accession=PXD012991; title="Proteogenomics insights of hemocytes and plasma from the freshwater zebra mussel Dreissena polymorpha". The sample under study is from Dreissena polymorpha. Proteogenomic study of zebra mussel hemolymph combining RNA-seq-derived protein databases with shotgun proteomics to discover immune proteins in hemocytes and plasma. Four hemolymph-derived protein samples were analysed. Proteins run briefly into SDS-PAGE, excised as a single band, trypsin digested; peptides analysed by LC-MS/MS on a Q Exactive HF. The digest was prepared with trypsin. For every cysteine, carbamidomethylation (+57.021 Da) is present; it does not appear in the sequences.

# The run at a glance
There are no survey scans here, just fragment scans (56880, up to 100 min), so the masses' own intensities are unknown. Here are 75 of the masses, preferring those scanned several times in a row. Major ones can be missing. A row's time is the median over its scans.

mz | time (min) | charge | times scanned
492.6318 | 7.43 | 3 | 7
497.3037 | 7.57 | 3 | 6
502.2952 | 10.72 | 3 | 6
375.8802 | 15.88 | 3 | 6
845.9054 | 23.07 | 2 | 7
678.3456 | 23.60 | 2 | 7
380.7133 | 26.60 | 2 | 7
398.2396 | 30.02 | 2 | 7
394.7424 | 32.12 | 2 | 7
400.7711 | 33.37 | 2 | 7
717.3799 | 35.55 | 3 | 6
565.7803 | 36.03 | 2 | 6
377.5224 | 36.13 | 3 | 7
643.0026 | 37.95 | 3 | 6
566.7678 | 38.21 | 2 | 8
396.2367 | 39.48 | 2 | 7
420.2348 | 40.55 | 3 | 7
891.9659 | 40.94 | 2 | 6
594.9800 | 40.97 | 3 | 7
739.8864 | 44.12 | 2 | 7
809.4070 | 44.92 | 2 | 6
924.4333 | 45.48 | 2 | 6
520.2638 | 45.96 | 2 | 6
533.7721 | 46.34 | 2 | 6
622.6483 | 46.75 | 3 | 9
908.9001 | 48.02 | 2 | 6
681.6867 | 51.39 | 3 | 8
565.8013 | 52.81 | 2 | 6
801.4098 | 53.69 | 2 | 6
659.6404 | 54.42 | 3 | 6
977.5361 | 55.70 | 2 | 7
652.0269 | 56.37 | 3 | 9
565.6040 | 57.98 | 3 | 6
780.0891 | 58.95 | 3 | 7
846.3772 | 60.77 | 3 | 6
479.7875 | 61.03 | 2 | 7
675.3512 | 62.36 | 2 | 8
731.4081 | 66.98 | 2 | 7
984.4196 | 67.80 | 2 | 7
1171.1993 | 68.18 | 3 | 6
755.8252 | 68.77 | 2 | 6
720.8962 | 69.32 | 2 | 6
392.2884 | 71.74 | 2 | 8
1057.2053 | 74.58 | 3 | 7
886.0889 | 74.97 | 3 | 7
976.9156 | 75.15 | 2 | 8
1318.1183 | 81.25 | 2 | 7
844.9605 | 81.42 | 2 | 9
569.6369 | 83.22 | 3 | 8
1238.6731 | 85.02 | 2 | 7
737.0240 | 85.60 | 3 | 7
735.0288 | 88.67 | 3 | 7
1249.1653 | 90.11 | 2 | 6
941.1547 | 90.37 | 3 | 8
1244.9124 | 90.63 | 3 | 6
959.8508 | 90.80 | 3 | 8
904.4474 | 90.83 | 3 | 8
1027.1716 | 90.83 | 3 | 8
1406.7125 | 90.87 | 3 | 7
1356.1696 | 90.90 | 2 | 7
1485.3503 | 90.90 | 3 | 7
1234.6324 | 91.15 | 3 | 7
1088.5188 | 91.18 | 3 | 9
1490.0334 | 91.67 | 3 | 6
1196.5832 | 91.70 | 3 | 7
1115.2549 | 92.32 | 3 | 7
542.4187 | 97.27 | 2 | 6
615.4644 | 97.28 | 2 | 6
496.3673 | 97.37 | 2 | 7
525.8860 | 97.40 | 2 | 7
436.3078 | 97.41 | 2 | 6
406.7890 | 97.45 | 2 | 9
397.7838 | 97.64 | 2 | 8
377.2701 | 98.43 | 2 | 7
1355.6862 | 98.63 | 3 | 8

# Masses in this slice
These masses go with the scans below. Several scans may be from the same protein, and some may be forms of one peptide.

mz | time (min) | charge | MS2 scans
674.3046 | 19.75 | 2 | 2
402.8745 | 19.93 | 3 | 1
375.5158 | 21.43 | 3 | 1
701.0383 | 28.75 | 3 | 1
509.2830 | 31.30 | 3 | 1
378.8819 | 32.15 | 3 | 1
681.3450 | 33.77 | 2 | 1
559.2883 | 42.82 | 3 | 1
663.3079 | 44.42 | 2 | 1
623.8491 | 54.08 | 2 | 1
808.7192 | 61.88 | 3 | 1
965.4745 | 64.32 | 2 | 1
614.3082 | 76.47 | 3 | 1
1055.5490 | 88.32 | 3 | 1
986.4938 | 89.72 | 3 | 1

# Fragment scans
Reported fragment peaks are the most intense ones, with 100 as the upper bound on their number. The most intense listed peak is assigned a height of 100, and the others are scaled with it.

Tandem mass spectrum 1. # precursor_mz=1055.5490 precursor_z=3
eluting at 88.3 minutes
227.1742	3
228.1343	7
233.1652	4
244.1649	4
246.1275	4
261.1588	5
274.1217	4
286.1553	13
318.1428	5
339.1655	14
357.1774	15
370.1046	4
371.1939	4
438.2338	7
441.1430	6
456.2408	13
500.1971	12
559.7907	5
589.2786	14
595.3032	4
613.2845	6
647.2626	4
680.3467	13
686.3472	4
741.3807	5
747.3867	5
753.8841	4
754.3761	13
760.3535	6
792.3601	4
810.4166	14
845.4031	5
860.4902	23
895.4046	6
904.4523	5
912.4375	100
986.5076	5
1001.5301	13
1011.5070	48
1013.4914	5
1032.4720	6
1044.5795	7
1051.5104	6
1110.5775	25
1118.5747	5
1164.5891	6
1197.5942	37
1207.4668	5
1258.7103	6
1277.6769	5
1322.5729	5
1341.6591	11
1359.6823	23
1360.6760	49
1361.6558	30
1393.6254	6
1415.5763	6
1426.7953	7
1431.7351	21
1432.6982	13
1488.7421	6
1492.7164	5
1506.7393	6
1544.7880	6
Assigned peaks:
227.1742 → LI internal
228.1343 → VQ internal
233.1652 → FL-CO internal
261.1588 → FL internal
274.1217 → SW internal
318.1428 → PGY internal
339.1655 → b3-H2O
357.1774 → b3
438.2338 → b4-H2O
456.2408 → b4
500.1971 → PSEAD internal
595.3032 → y4
680.3467 → b12²⁺
753.8841 → b13²⁺
810.4166 → b14²⁺
860.4902 → b7
895.4046 → y7-NH3
912.4375 → y7
1011.5070 → y8
1044.5795 → b9
1051.5104 → y18-H2O²⁺
1110.5775 → y9
1197.5942 → y10
1341.6591 → b12-H2O
1359.6823 → b12
1360.6760 → y11
1488.7421 → b13-H2O
1506.7393 → b13
1544.7880 → y13
Possible peptides: {"EVQVYKIPSEADFLIAYSVVPGYFSWR with an M+1 precursor": "99%"}
From: Caspase-3 (DPMN_026363, A0A9D4LRI7)

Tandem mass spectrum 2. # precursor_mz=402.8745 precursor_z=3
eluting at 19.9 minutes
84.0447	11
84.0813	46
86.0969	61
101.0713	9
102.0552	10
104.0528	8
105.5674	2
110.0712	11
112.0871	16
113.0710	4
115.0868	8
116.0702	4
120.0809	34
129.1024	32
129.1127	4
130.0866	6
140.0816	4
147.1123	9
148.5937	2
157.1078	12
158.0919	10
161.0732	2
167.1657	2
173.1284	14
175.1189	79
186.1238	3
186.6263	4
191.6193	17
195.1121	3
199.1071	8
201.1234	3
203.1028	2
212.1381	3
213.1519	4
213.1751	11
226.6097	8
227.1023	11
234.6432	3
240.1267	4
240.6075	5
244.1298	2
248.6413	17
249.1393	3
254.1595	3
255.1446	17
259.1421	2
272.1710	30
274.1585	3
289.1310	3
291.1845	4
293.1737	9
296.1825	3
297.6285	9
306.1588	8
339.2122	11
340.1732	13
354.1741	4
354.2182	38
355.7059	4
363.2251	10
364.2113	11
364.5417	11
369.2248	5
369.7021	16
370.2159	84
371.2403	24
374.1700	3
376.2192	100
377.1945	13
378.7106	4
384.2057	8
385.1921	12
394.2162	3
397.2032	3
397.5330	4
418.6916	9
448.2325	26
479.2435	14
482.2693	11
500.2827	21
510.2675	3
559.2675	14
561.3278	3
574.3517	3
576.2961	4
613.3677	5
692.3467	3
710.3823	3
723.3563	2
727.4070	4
Assigned peaks:
84.0447 → imm E-H2O
86.0969 → imm L/I
102.0552 → imm E
112.0871 → imm R-NH3
129.1127 → a1
148.5937 → b2-NH3²⁺
157.1078 → b2²⁺
158.0919 → y1-NH3
175.1189 → y1
186.1238 → y3²⁺
191.6193 → b3-H3PO4²⁺
240.6075 → b3²⁺
248.6413 → b4-H3PO4²⁺
254.1595 → y2-H2O
255.1446 → y2-NH3
272.1710 → y2
296.1825 → b2-NH3
297.6285 → b4²⁺
354.1741 → b5²⁺
364.2113 → y6²⁺
369.7021 → b6-H3PO4²⁺
370.2159 → precursor-H3PO4³⁺
371.2403 → y3
397.2032 → precursor-NH3³⁺
418.6916 → b6²⁺
482.2693 → y4-H2O
500.2827 → y4
613.3677 → y5
710.3823 → y6-NH3
727.4070 → y6
Possible peptides: {"RRS[+79.9663]NLEVPR": "99%"}
From: Regulator of G-protein signaling 7 (DPMN_034342, A0A9D4M6N8)

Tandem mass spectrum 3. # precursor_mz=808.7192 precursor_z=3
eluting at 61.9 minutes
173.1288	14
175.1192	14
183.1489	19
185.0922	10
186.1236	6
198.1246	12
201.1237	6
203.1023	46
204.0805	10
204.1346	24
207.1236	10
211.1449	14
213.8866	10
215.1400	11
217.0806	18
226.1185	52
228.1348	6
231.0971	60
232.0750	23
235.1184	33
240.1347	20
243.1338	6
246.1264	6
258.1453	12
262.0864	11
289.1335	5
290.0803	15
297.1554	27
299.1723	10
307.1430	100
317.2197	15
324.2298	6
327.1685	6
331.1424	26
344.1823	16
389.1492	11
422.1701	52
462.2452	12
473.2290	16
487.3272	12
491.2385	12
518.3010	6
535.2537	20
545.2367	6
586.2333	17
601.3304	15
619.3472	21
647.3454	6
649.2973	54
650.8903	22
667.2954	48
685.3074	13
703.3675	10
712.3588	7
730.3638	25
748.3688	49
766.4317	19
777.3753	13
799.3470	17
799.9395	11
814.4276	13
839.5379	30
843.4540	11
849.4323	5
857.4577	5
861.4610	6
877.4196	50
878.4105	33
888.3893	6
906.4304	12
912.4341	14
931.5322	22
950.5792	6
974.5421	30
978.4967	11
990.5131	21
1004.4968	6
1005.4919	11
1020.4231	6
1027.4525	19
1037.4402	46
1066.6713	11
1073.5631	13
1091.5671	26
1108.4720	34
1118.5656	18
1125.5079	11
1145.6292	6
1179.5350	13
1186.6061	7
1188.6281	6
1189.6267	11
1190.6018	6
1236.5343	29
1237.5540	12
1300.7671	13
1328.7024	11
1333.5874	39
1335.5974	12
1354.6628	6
Assigned peaks:
203.1023 → a2
204.0805 → AC-CO internal
215.1400 → LT internal
226.1185 → PGA internal
228.1348 → NI internal
231.0971 → b2
232.0750 → AC internal
240.1347 → EK-H2O internal
243.1338 → EI internal
258.1453 → EK internal
262.0864 → CE-CO internal
289.1335 → y2-H2O
290.0803 → CE internal
297.1554 → PGAA internal
307.1430 → y2
327.1685 → TPGA internal
344.1823 → b3
389.1492 → CEV internal
422.1701 → y3
473.2290 → b4
518.3010 → KEFL internal
535.2537 → y4
586.2333 → PGAACE internal
601.3304 → b5
649.2973 → y5
667.2954 → y12²⁺
712.3588 → b6-H2O
730.3638 → b6
748.3688 → y6
849.4323 → a7
877.4196 → b7
912.4341 → y16²⁺
990.5131 → b8
1020.4231 → y8-NH3
1037.4402 → y8
1073.5631 → b9-H2O
1091.5671 → b9
1108.4720 → y9
1179.5350 → y10
1188.6281 → b10
1236.5343 → y11
1333.5874 → y12
Possible peptides: {"TEIEKEFLTPGAACEVNIDCK": "99%"}
From: Regulator of G-protein signaling 7 (DPMN_034342, A0A9D4M6N8)

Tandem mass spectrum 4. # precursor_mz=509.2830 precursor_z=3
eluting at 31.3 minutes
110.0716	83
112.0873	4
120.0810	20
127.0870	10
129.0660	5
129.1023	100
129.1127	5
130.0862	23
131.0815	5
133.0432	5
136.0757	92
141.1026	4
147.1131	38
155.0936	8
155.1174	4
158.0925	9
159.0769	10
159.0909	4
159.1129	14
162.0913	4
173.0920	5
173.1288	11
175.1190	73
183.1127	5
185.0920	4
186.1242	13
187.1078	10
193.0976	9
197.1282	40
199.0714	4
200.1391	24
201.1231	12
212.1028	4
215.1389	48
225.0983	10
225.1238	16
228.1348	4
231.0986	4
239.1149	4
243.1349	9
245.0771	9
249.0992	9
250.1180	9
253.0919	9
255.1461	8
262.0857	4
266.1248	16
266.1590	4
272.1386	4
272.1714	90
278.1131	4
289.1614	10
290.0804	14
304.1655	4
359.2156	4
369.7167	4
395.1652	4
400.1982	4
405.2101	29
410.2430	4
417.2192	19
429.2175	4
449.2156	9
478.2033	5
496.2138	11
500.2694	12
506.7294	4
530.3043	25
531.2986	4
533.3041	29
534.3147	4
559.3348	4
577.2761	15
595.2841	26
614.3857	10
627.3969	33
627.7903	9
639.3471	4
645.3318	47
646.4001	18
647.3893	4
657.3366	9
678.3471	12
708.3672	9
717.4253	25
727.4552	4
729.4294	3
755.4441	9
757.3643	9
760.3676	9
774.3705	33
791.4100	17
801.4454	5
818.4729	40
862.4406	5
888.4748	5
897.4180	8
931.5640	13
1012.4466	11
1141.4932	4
Assigned peaks:
110.0716 → imm H
112.0873 → imm R-NH3
129.1127 → imm R
158.0925 → y1-NH3
175.1190 → y1
249.0992 → b2-NH3
266.1248 → b2
304.1655 → y2
359.2156 → y6²⁺
395.1652 → b3
405.2101 → y3
478.2033 → b4-H2O
496.2138 → b4
533.3041 → y4
577.2761 → b5-H2O
595.2841 → b5
708.3672 → b6
717.4253 → y6
791.4100 → b7-H2O
801.4454 → y7-NH3
818.4729 → y7
862.4406 → b8-H2O
931.5640 → y8
Possible peptides: {"HQETVITALKTER": "99%"}
From: AP-2 complex subunit alpha (DPMN_008037, A0A9D4MXL7)

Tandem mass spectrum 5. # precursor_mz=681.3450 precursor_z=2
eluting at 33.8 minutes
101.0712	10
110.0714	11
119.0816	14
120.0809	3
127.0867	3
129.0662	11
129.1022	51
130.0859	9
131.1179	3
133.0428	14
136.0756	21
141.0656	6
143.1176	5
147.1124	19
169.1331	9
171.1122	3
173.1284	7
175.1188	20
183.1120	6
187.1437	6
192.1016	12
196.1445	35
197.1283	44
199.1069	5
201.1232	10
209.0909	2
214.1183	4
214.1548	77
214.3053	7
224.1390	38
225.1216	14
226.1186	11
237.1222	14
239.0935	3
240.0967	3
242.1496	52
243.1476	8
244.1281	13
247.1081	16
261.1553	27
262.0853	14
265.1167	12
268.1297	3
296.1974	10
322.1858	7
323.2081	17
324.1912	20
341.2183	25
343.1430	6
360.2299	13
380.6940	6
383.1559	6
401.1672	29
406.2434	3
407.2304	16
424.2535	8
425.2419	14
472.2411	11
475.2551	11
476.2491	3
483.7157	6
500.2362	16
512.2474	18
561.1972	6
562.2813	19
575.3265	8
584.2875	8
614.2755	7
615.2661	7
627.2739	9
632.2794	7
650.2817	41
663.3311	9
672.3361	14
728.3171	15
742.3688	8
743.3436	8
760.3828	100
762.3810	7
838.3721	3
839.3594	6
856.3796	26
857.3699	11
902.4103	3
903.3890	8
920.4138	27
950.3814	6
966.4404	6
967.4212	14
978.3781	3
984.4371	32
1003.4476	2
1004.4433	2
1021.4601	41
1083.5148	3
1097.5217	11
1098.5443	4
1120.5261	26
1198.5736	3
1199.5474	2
Assigned peaks:
101.0712 → a1
129.1022 → y1-H2O
130.0859 → y1-NH3
133.0428 → imm C(cam)
147.1124 → y1
171.1122 → PT-CO internal
173.1284 → VT-CO internal
183.1120 → VT-H2O internal
199.1069 → PT internal
201.1232 → VT internal
214.1183 → VN internal
214.1548 → a2
224.1390 → b2-H2O
225.1216 → b2-NH3
242.1496 → b2
244.1281 → y2-NH3
261.1553 → y2
262.0853 → TC internal
323.2081 → b3-H2O
324.1912 → b3-NH3
341.2183 → b3
380.6940 → y7²⁺
401.1672 → PTSD internal
424.2535 → b4-H2O
425.2419 → b4-NH3
475.2551 → y4
500.2362 → PTSDV internal
562.2813 → y5
584.2875 → b5-H2O
614.2755 → PTSDVN internal
663.3311 → y6
672.3361 → precursor-H2O²⁺
742.3688 → y7-H2O
760.3828 → y7
902.4103 → y8-H2O
903.3890 → y8-NH3
920.4138 → y8
984.4371 → b9-H2O
1003.4476 → y9-H2O
1004.4433 → y9-NH3
1021.4601 → y9
1083.5148 → b10-H2O
1120.5261 → y10
Possible peptides: {"QLVTCPTSDVNK": "90%"}
From: Regulator of G-protein signaling 7 (DPMN_034342, A0A9D4M6N8)

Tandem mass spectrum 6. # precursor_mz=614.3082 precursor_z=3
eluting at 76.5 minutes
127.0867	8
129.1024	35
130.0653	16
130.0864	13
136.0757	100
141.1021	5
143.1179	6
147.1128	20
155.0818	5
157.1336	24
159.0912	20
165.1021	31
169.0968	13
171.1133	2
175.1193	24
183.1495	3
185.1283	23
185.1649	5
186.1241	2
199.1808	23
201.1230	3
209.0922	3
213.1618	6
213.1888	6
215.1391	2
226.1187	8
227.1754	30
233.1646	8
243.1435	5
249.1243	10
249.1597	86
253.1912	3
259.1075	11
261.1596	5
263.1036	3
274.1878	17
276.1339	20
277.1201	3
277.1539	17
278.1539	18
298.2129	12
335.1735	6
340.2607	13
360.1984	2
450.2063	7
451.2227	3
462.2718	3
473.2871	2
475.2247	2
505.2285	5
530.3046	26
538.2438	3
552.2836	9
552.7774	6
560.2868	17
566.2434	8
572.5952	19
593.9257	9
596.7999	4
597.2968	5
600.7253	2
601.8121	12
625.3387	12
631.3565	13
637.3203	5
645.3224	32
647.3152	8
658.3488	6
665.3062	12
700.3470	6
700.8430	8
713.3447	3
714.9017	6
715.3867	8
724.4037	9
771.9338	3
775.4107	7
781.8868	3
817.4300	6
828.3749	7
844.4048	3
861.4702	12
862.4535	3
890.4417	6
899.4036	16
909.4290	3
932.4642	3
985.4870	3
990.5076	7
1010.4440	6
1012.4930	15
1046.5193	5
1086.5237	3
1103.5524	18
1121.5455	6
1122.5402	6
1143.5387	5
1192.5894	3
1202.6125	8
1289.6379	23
Assigned peaks:
129.1024 → y1-H2O
130.0864 → y1-NH3
136.0757 → imm Y
147.1128 → y1
249.1597 → a2
277.1539 → b2
278.1539 → y2
462.2718 → y4
552.2836 → b4
566.2434 → PAMEH internal
596.7999 → y10²⁺
597.2968 → y10²⁺ M+1
625.3387 → y5
645.3224 → y11²⁺
665.3062 → PAMEHV internal
700.3470 → y12-H2O²⁺
700.8430 → y12-NH3²⁺
724.4037 → y6
861.4702 → y7
990.5076 → y8
1103.5524 → y9-H2O
1121.5455 → y9
1122.5402 → y9 M+1
1192.5894 → y10
1289.6379 → y11
Possible peptides: {"YIFQPAMEHVYALMK": "99%"}
From: Regulator of G-protein signaling 7 (DPMN_034342, A0A9D4M6N8)

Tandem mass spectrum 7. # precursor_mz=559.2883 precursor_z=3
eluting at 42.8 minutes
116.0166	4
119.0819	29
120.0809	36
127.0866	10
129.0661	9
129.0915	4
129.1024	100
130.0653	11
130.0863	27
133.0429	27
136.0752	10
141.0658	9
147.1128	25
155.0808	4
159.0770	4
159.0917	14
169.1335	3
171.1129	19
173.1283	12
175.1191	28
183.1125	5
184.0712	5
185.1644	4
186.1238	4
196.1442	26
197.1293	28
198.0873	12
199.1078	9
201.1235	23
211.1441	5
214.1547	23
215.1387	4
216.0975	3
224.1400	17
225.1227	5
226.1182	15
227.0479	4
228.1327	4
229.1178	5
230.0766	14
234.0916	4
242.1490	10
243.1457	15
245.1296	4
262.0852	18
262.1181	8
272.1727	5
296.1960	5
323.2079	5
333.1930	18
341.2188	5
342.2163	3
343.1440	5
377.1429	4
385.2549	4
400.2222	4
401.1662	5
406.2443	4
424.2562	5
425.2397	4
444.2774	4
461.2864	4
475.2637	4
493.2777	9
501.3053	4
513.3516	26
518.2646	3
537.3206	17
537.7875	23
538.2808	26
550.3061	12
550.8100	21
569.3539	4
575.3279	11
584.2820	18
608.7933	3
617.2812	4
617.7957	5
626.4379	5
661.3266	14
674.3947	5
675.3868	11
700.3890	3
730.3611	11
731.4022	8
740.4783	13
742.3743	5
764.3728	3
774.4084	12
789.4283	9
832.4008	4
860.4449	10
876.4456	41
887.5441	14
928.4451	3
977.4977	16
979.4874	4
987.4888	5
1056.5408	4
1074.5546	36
Against scan 5, the neutral mass is about 314.17 Da heavier. The peaks in common include that scan's b2, b3 and y1. Shifted by that mass: that scan's y2 to 575.3279 (y4 here), y4 to 789.4283 (y6 here), y5 to 876.4456 (y7 here), y6 to 977.4977 (y8 here), y7 to 1074.5546 (y9 here).
Assigned peaks:
129.1024 → y1-H2O
130.0863 → y1-NH3
133.0429 → imm C(cam)
147.1128 → y1
159.0917 → imm W
214.1547 → a2
224.1400 → b2-H2O
225.1227 → b2-NH3
242.1490 → b2
323.2079 → b3-H2O
333.1930 → y2
341.2188 → b3
401.1662 → PTSD internal
424.2562 → b4-H2O
425.2397 → b4-NH3
461.2864 → y3
537.7875 → y9²⁺
575.3279 → y4
584.2820 → b5-H2O
608.7933 → y10-H2O²⁺
617.7957 → y10²⁺
674.3947 → y5
774.4084 → y13²⁺
789.4283 → y6
876.4456 → y7
977.4977 → y8
1056.5408 → y9-H2O
1074.5546 → y9
Possible peptides: {"QLVTCPTSDVNKWK": "99%"}
From: Regulator of G-protein signaling 7 (DPMN_034342, A0A9D4M6N8)

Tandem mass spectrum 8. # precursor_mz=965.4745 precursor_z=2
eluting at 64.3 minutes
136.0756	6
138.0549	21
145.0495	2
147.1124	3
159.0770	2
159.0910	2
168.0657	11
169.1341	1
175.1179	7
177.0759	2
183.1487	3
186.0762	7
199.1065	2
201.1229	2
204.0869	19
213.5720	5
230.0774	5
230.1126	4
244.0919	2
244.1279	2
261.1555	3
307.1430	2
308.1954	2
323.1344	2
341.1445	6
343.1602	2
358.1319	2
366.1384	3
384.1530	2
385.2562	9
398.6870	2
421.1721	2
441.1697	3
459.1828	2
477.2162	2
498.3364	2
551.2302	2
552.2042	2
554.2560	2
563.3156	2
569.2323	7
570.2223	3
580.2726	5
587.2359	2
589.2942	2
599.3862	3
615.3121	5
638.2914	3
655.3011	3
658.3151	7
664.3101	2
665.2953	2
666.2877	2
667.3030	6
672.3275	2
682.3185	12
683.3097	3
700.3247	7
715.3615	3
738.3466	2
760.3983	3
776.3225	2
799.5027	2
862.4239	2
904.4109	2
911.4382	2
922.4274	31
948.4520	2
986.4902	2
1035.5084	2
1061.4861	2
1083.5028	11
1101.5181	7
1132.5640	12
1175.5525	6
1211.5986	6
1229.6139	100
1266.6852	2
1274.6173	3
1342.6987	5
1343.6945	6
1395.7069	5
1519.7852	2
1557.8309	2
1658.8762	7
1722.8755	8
Assigned peaks:
147.1124 → y1
159.0770 → TG internal
230.0774 → b3
230.1126 → QT internal
244.0919 → DQ internal
244.1279 → y2-H2O
308.1954 → LPP internal
343.1602 → PSAS internal
358.1319 → b4
441.1697 → b5-H2O
459.1828 → b5
563.3156 → PPLPSA internal
569.2323 → b7-H2O
580.2726 → y6
587.2359 → b7
615.3121 → y13²⁺
667.3030 → y7
672.3275 → a8
682.3185 → b8-H2O
700.3247 → b8
738.3466 → y8
904.4109 → y10-H2O
922.4274 → y10
1035.5084 → y11
1132.5640 → y12
1211.5986 → y13-H2O
1229.6139 → y13
1342.6987 → y14
1343.6945 → y14 M+1
Possible peptides: {"GGDQTGALPPLPSASGGFGDK with an M+1 precursor": "99%"}
From: Caspase-3 (DPMN_026363, A0A9D4LRI7)

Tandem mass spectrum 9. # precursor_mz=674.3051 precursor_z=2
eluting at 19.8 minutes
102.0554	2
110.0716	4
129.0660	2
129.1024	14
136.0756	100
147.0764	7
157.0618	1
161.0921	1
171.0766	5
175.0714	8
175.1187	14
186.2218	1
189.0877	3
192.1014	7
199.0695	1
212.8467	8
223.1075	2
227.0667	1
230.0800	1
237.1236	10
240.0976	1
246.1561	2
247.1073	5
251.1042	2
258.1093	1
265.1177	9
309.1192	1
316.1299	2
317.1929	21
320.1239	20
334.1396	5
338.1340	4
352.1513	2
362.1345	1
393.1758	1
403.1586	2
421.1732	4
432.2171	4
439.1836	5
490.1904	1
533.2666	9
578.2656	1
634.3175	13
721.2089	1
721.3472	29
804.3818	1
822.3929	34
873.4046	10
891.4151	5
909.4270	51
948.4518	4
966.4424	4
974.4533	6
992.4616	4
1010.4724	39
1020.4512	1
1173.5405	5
Assigned peaks:
136.0756 → imm Y
147.0764 → a2
157.0618 → b2-H2O
161.0921 → TS-CO internal
171.0766 → TS-H2O internal
175.0714 → b2
175.1187 → y1
189.0877 → TS internal
223.1075 → SY-CO internal
237.1236 → YT-CO internal
246.1561 → y2
247.1073 → YT-H2O internal
251.1042 → SY internal
258.1093 → DAA internal
265.1177 → YT internal
317.1929 → y3
320.1239 → b3-H2O
334.1396 → SYT-H2O internal
338.1340 → b3
352.1513 → SYT internal
421.1732 → b4-H2O
432.2171 → y4
439.1836 → b4
533.2666 → y5
578.2656 → y11-H2O²⁺
634.3175 → y6
721.3472 → y7
804.3818 → y8-H2O
822.3929 → y8
891.4151 → y9-H2O
909.4270 → y9
992.4616 → y10-H2O
1010.4724 → y10
1173.5405 → y11
Possible peptides: {"SSYTSTSTTDAAR": "99%"}
From: Regulator of G-protein signaling 7 (DPMN_034342, A0A9D4M6N8)

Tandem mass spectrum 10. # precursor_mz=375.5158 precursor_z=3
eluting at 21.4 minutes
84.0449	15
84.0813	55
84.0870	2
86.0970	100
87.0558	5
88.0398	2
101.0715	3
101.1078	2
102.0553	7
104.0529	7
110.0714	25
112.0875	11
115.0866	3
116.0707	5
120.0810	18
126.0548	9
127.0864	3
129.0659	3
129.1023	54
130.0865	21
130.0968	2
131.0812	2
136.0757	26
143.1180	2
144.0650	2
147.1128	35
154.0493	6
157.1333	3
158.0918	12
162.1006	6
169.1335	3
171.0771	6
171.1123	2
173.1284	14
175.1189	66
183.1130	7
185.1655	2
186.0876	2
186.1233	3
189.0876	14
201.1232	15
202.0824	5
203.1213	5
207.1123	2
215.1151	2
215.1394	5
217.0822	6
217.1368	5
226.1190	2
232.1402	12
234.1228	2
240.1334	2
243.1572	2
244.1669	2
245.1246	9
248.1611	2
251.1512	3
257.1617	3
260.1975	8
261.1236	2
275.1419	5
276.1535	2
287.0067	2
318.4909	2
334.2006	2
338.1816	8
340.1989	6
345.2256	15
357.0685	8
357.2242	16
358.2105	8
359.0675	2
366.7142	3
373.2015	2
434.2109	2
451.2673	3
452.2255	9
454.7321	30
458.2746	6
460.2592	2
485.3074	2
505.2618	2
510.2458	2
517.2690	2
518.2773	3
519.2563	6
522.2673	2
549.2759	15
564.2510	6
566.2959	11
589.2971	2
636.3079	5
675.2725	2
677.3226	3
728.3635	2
Assigned peaks:
84.0449 → imm E-H2O
86.0970 → imm L/I
88.0398 → imm D
102.0553 → imm E
112.0875 → imm R-NH3
136.0757 → imm Y
158.0918 → y1-NH3
175.1189 → y1
189.0876 → a2
215.1151 → y2-NH3
217.0822 → b2
232.1402 → y2
345.2256 → y3
373.2015 → y6²⁺
454.7321 → y7²⁺
460.2592 → y4
510.2458 → y8-H2O²⁺
519.2563 → y8²⁺
589.2971 → y5
728.3635 → y6-NH3
Possible peptides: {"SEYREDLGR": "99%"}
From: AP-2 complex subunit alpha (DPMN_008037, A0A9D4MXL7)

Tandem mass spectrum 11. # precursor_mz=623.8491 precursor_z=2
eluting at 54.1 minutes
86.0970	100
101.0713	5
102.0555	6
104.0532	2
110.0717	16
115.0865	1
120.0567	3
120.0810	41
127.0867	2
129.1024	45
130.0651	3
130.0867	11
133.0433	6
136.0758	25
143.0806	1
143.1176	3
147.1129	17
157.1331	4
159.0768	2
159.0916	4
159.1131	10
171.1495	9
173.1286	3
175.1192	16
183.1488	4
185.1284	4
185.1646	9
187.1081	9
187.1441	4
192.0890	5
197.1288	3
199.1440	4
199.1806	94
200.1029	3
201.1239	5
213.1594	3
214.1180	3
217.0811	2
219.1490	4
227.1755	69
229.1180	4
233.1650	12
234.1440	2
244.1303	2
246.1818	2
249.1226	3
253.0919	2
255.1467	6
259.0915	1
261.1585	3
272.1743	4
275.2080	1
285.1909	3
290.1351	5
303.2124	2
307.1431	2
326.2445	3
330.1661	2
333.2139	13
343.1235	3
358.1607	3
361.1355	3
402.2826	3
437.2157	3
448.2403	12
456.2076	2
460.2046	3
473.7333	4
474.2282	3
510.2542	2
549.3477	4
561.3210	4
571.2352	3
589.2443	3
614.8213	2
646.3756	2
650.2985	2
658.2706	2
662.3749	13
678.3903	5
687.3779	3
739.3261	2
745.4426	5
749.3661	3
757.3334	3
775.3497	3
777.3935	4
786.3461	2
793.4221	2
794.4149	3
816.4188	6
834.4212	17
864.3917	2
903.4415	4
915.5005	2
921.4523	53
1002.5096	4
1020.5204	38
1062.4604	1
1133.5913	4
Assigned peaks:
86.0970 → imm L/I
129.1024 → y1-H2O
130.0867 → y1-NH3
147.1129 → y1
159.1131 → VS-CO internal
185.1646 → LV-CO internal
187.1081 → VS internal
199.1806 → a2
201.1239 → ID-CO internal
213.1594 → LV internal
217.0811 → DT internal
227.1755 → b2
229.1180 → ID internal
244.1303 → VSG internal
246.1818 → y2
326.2445 → b3
330.1661 → DTI internal
333.2139 → y3
361.1355 → SGDT internal
448.2403 → y4
561.3210 → y5
662.3749 → y6
777.3935 → y7
816.4188 → y8-H2O
834.4212 → y8
903.4415 → y9-H2O
921.4523 → y9
1002.5096 → y10-H2O
1020.5204 → y10
Possible peptides: {"LLVSGDTIDSVK": "99%"}
From: AP-2 complex subunit alpha (DPMN_008037, A0A9D4MXL7)

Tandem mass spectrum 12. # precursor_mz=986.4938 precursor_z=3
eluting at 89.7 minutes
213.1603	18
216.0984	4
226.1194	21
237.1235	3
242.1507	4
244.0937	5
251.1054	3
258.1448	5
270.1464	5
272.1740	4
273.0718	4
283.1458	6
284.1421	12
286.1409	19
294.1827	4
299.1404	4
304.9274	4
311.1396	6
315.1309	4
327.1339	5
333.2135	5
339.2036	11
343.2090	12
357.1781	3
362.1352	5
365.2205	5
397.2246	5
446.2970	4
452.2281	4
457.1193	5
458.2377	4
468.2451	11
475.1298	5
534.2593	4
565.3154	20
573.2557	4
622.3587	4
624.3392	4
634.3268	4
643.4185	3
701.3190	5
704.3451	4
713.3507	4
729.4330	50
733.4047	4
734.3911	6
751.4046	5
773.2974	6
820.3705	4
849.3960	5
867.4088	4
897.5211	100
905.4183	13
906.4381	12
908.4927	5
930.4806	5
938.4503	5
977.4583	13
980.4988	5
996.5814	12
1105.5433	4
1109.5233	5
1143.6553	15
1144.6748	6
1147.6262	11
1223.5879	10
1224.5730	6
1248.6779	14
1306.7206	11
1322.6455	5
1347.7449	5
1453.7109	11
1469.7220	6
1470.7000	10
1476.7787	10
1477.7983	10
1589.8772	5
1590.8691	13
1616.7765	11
Assigned peaks:
213.1603 → b2
333.2135 → y3
357.1781 → DLQ internal
365.2205 → y6²⁺
397.2246 → PWL internal
446.2970 → y4
452.2281 → PAPW internal
565.3154 → PAPWL internal
729.4330 → y6
849.3960 → b8-H2O
867.4088 → b8
897.5211 → y8
980.4988 → b9
996.5814 → y9
1143.6553 → y10
1223.5879 → b11
1306.7206 → y11
Possible peptides: {"IVTSSYTDLQDYTYYFVPAPWLSVK with an M+1 precursor": "85%"}
From: AP-2 complex subunit alpha (DPMN_008037, A0A9D4MXL7)

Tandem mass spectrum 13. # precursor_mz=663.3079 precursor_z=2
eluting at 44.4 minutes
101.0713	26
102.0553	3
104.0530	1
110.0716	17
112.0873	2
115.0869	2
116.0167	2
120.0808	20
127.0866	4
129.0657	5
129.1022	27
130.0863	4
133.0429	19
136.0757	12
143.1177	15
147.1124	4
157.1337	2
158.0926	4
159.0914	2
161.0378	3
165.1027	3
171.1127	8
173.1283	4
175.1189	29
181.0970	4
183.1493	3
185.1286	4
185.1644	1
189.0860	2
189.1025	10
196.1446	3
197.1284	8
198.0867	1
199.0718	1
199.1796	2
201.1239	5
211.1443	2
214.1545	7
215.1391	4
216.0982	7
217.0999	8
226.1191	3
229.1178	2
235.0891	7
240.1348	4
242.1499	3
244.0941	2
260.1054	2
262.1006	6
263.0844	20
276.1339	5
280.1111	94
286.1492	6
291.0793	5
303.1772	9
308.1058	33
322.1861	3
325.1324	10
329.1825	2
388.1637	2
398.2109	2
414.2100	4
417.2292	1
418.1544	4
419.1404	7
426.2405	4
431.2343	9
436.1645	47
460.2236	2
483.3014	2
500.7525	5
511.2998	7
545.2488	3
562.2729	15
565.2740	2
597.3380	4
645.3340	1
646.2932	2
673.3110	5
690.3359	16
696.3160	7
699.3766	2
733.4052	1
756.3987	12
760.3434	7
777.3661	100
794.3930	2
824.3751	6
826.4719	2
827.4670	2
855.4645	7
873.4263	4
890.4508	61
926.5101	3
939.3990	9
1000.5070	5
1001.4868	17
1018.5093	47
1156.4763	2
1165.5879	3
Assigned peaks:
101.0713 → imm Q
104.0530 → imm M
112.0873 → imm R-NH3
120.0808 → imm F
133.0429 → a1
158.0926 → y1-NH3
173.1283 → IS-CO internal
175.1189 → y1
198.0867 → SQ-H2O internal
201.1239 → IS internal
214.1545 → QI-CO internal
216.0982 → SQ internal
242.1499 → QI internal
260.1054 → QM internal
276.1339 → FQ internal
280.1111 → a2
286.1492 → y2-NH3
303.1772 → y2
308.1058 → b2
329.1825 → QIS internal
388.1637 → QMQ internal
414.2100 → y3-NH3
418.1544 → b3-H2O
419.1404 → b3-NH3
431.2343 → y3
436.1645 → b3
460.2236 → ISQM internal
500.7525 → y8-H2O²⁺
545.2488 → y4-NH3
562.2729 → y4
673.3110 → y5-NH3
690.3359 → y5
760.3434 → y6-NH3
777.3661 → y6
873.4263 → y7-NH3
890.4508 → y7
1000.5070 → y8-H2O
1001.4868 → y8-NH3
1018.5093 → y8
1165.5879 → y9
Possible peptides: {"CFQISQMQQR": "99%"}
From: Regulator of G-protein signaling 7 (DPMN_034342, A0A9D4M6N8)

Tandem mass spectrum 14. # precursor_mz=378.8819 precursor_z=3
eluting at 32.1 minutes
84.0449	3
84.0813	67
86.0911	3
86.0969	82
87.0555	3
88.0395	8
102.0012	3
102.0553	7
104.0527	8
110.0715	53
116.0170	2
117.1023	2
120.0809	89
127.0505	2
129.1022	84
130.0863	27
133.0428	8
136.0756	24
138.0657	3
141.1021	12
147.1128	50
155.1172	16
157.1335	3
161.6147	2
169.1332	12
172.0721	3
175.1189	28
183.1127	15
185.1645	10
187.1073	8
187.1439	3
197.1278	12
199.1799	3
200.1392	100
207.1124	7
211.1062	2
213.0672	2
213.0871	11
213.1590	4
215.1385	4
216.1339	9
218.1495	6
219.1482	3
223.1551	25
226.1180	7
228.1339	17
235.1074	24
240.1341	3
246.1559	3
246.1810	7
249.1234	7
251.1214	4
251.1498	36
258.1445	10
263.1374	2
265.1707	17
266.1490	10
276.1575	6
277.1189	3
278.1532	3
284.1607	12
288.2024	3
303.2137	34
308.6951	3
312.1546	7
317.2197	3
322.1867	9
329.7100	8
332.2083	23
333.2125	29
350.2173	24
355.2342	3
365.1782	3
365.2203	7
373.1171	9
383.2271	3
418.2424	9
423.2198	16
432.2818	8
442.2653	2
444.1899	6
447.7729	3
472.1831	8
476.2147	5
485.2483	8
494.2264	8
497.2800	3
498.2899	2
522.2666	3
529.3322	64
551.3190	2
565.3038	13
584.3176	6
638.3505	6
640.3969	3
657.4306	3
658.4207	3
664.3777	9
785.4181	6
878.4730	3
Assigned peaks:
84.0449 → imm E-H2O
84.0813 → imm K-NH3
86.0969 → imm L/I
102.0553 → imm E
110.0715 → imm H
120.0809 → imm F
129.1022 → y1-H2O
130.0863 → y1-NH3
147.1128 → y1
223.1551 → a2
251.1498 → b2
258.1445 → y2-H2O
276.1575 → y2
332.2083 → b3-H2O
350.2173 → b3
423.2198 → y3
551.3190 → y4
584.3176 → b5
638.3505 → y5
785.4181 → y6
Possible peptides: {"HLVFSKFEK": "99%"}
From: Regulator of G-protein signaling 7 (DPMN_034342, A0A9D4M6N8)
Likely also present: CPDVVFDKR/3 at m/z 379.19, with y1 175.1189, y2 303.2137, b3 373.1171, y3 418.2424, b4 472.1831, y5 664.3777, y7 878.4730

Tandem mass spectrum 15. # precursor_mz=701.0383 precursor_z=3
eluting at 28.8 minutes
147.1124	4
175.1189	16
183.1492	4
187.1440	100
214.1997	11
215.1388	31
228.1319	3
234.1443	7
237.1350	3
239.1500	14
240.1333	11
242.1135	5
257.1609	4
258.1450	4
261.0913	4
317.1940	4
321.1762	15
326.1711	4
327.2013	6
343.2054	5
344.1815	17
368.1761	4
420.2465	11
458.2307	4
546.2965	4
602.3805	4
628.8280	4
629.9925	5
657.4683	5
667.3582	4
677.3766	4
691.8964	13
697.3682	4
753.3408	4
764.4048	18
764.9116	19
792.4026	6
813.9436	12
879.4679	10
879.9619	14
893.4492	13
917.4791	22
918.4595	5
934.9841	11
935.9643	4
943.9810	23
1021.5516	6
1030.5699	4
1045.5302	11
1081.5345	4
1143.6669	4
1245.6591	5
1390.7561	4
Assigned peaks:
147.1124 → y1
187.1440 → a2
215.1388 → b2
234.1443 → y2
237.1350 → VH internal
240.1333 → KE-H2O internal
258.1450 → KE internal
261.0913 → EM internal
321.1762 → y3
326.1711 → b3-H2O
344.1815 → b3
368.1761 → MVH internal
420.2465 → y4
677.3766 → y6
764.4048 → y13²⁺
764.9116 → y13²⁺ M+1
792.4026 → y7
813.9436 → y14²⁺
879.4679 → y15²⁺
879.9619 → y15²⁺ M+1
893.4492 → y8
934.9841 → y16-H2O²⁺
943.9810 → y16²⁺
1021.5516 → y9
1245.6591 → y11-NH3
1390.7561 → y12
Possible peptides: {"TLEMVHQQLKTDKEVSSK": "99%"}
From: Regulator of G-protein signaling 7 (DPMN_034342, A0A9D4M6N8)

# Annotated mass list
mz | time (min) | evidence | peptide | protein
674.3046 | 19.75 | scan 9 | SSYTSTSTTDAAR | Regulator of G-protein signaling 7 (A0A9D4M6N8)
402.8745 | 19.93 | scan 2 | RRS[+79.9663]NLEVPR | Regulator of G-protein signaling 7 (A0A9D4M6N8)
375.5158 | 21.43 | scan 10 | SEYREDLGR | AP-2 complex subunit alpha (A0A9D4MXL7)
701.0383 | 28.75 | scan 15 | TLEMVHQQLKTDKEVSSK | Regulator of G-protein signaling 7 (A0A9D4M6N8)
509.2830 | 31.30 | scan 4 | HQETVITALKTER | AP-2 complex subunit alpha (A0A9D4MXL7)
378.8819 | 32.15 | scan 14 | HLVFSKFEK | Regulator of G-protein signaling 7 (A0A9D4M6N8)
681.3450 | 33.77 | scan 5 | QLVTCPTSDVNK | Regulator of G-protein signaling 7 (A0A9D4M6N8)
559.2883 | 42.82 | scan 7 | QLVTCPTSDVNKWK | Regulator of G-protein signaling 7 (A0A9D4M6N8)
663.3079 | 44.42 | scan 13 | CFQISQMQQR | Regulator of G-protein signaling 7 (A0A9D4M6N8)
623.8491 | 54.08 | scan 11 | LLVSGDTIDSVK | AP-2 complex subunit alpha (A0A9D4MXL7)
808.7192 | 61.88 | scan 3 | TEIEKEFLTPGAACEVNIDCK | Regulator of G-protein signaling 7 (A0A9D4M6N8)
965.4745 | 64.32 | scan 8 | GGDQTGALPPLPSASGGFGDK with an M+1 precursor | Caspase-3 (A0A9D4LRI7)
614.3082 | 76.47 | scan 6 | YIFQPAMEHVYALMK | Regulator of G-protein signaling 7 (A0A9D4M6N8)
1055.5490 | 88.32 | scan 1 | EVQVYKIPSEADFLIAYSVVPGYFSWR with an M+1 precursor | Caspase-3 (A0A9D4LRI7)
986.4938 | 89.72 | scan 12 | IVTSSYTDLQDYTYYFVPAPWLSVK with an M+1 precursor | AP-2 complex subunit alpha (A0A9D4MXL7)

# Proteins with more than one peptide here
- Scans 1 and 8: 2 peptides of Caspase-3 (DPMN_026363, A0A9D4LRI7). These scans cover residues 21-41 and 211-237 of its 310 residues.
- Scans 2, 3, 5, 6, 7, 9, 13, 14 and 15: 9 peptides of Regulator of G-protein signaling 7 (DPMN_034342, A0A9D4M6N8). These scans cover residues 13-21, 210-219, 341-393, 396-410 and 523-544 of its 570 residues.
- Scans 4, 10, 11 and 12: 4 peptides of AP-2 complex subunit alpha (DPMN_008037, A0A9D4MXL7). These scans cover residues 153-164, 235-259, 368-380 and 756-764 of its 903 residues.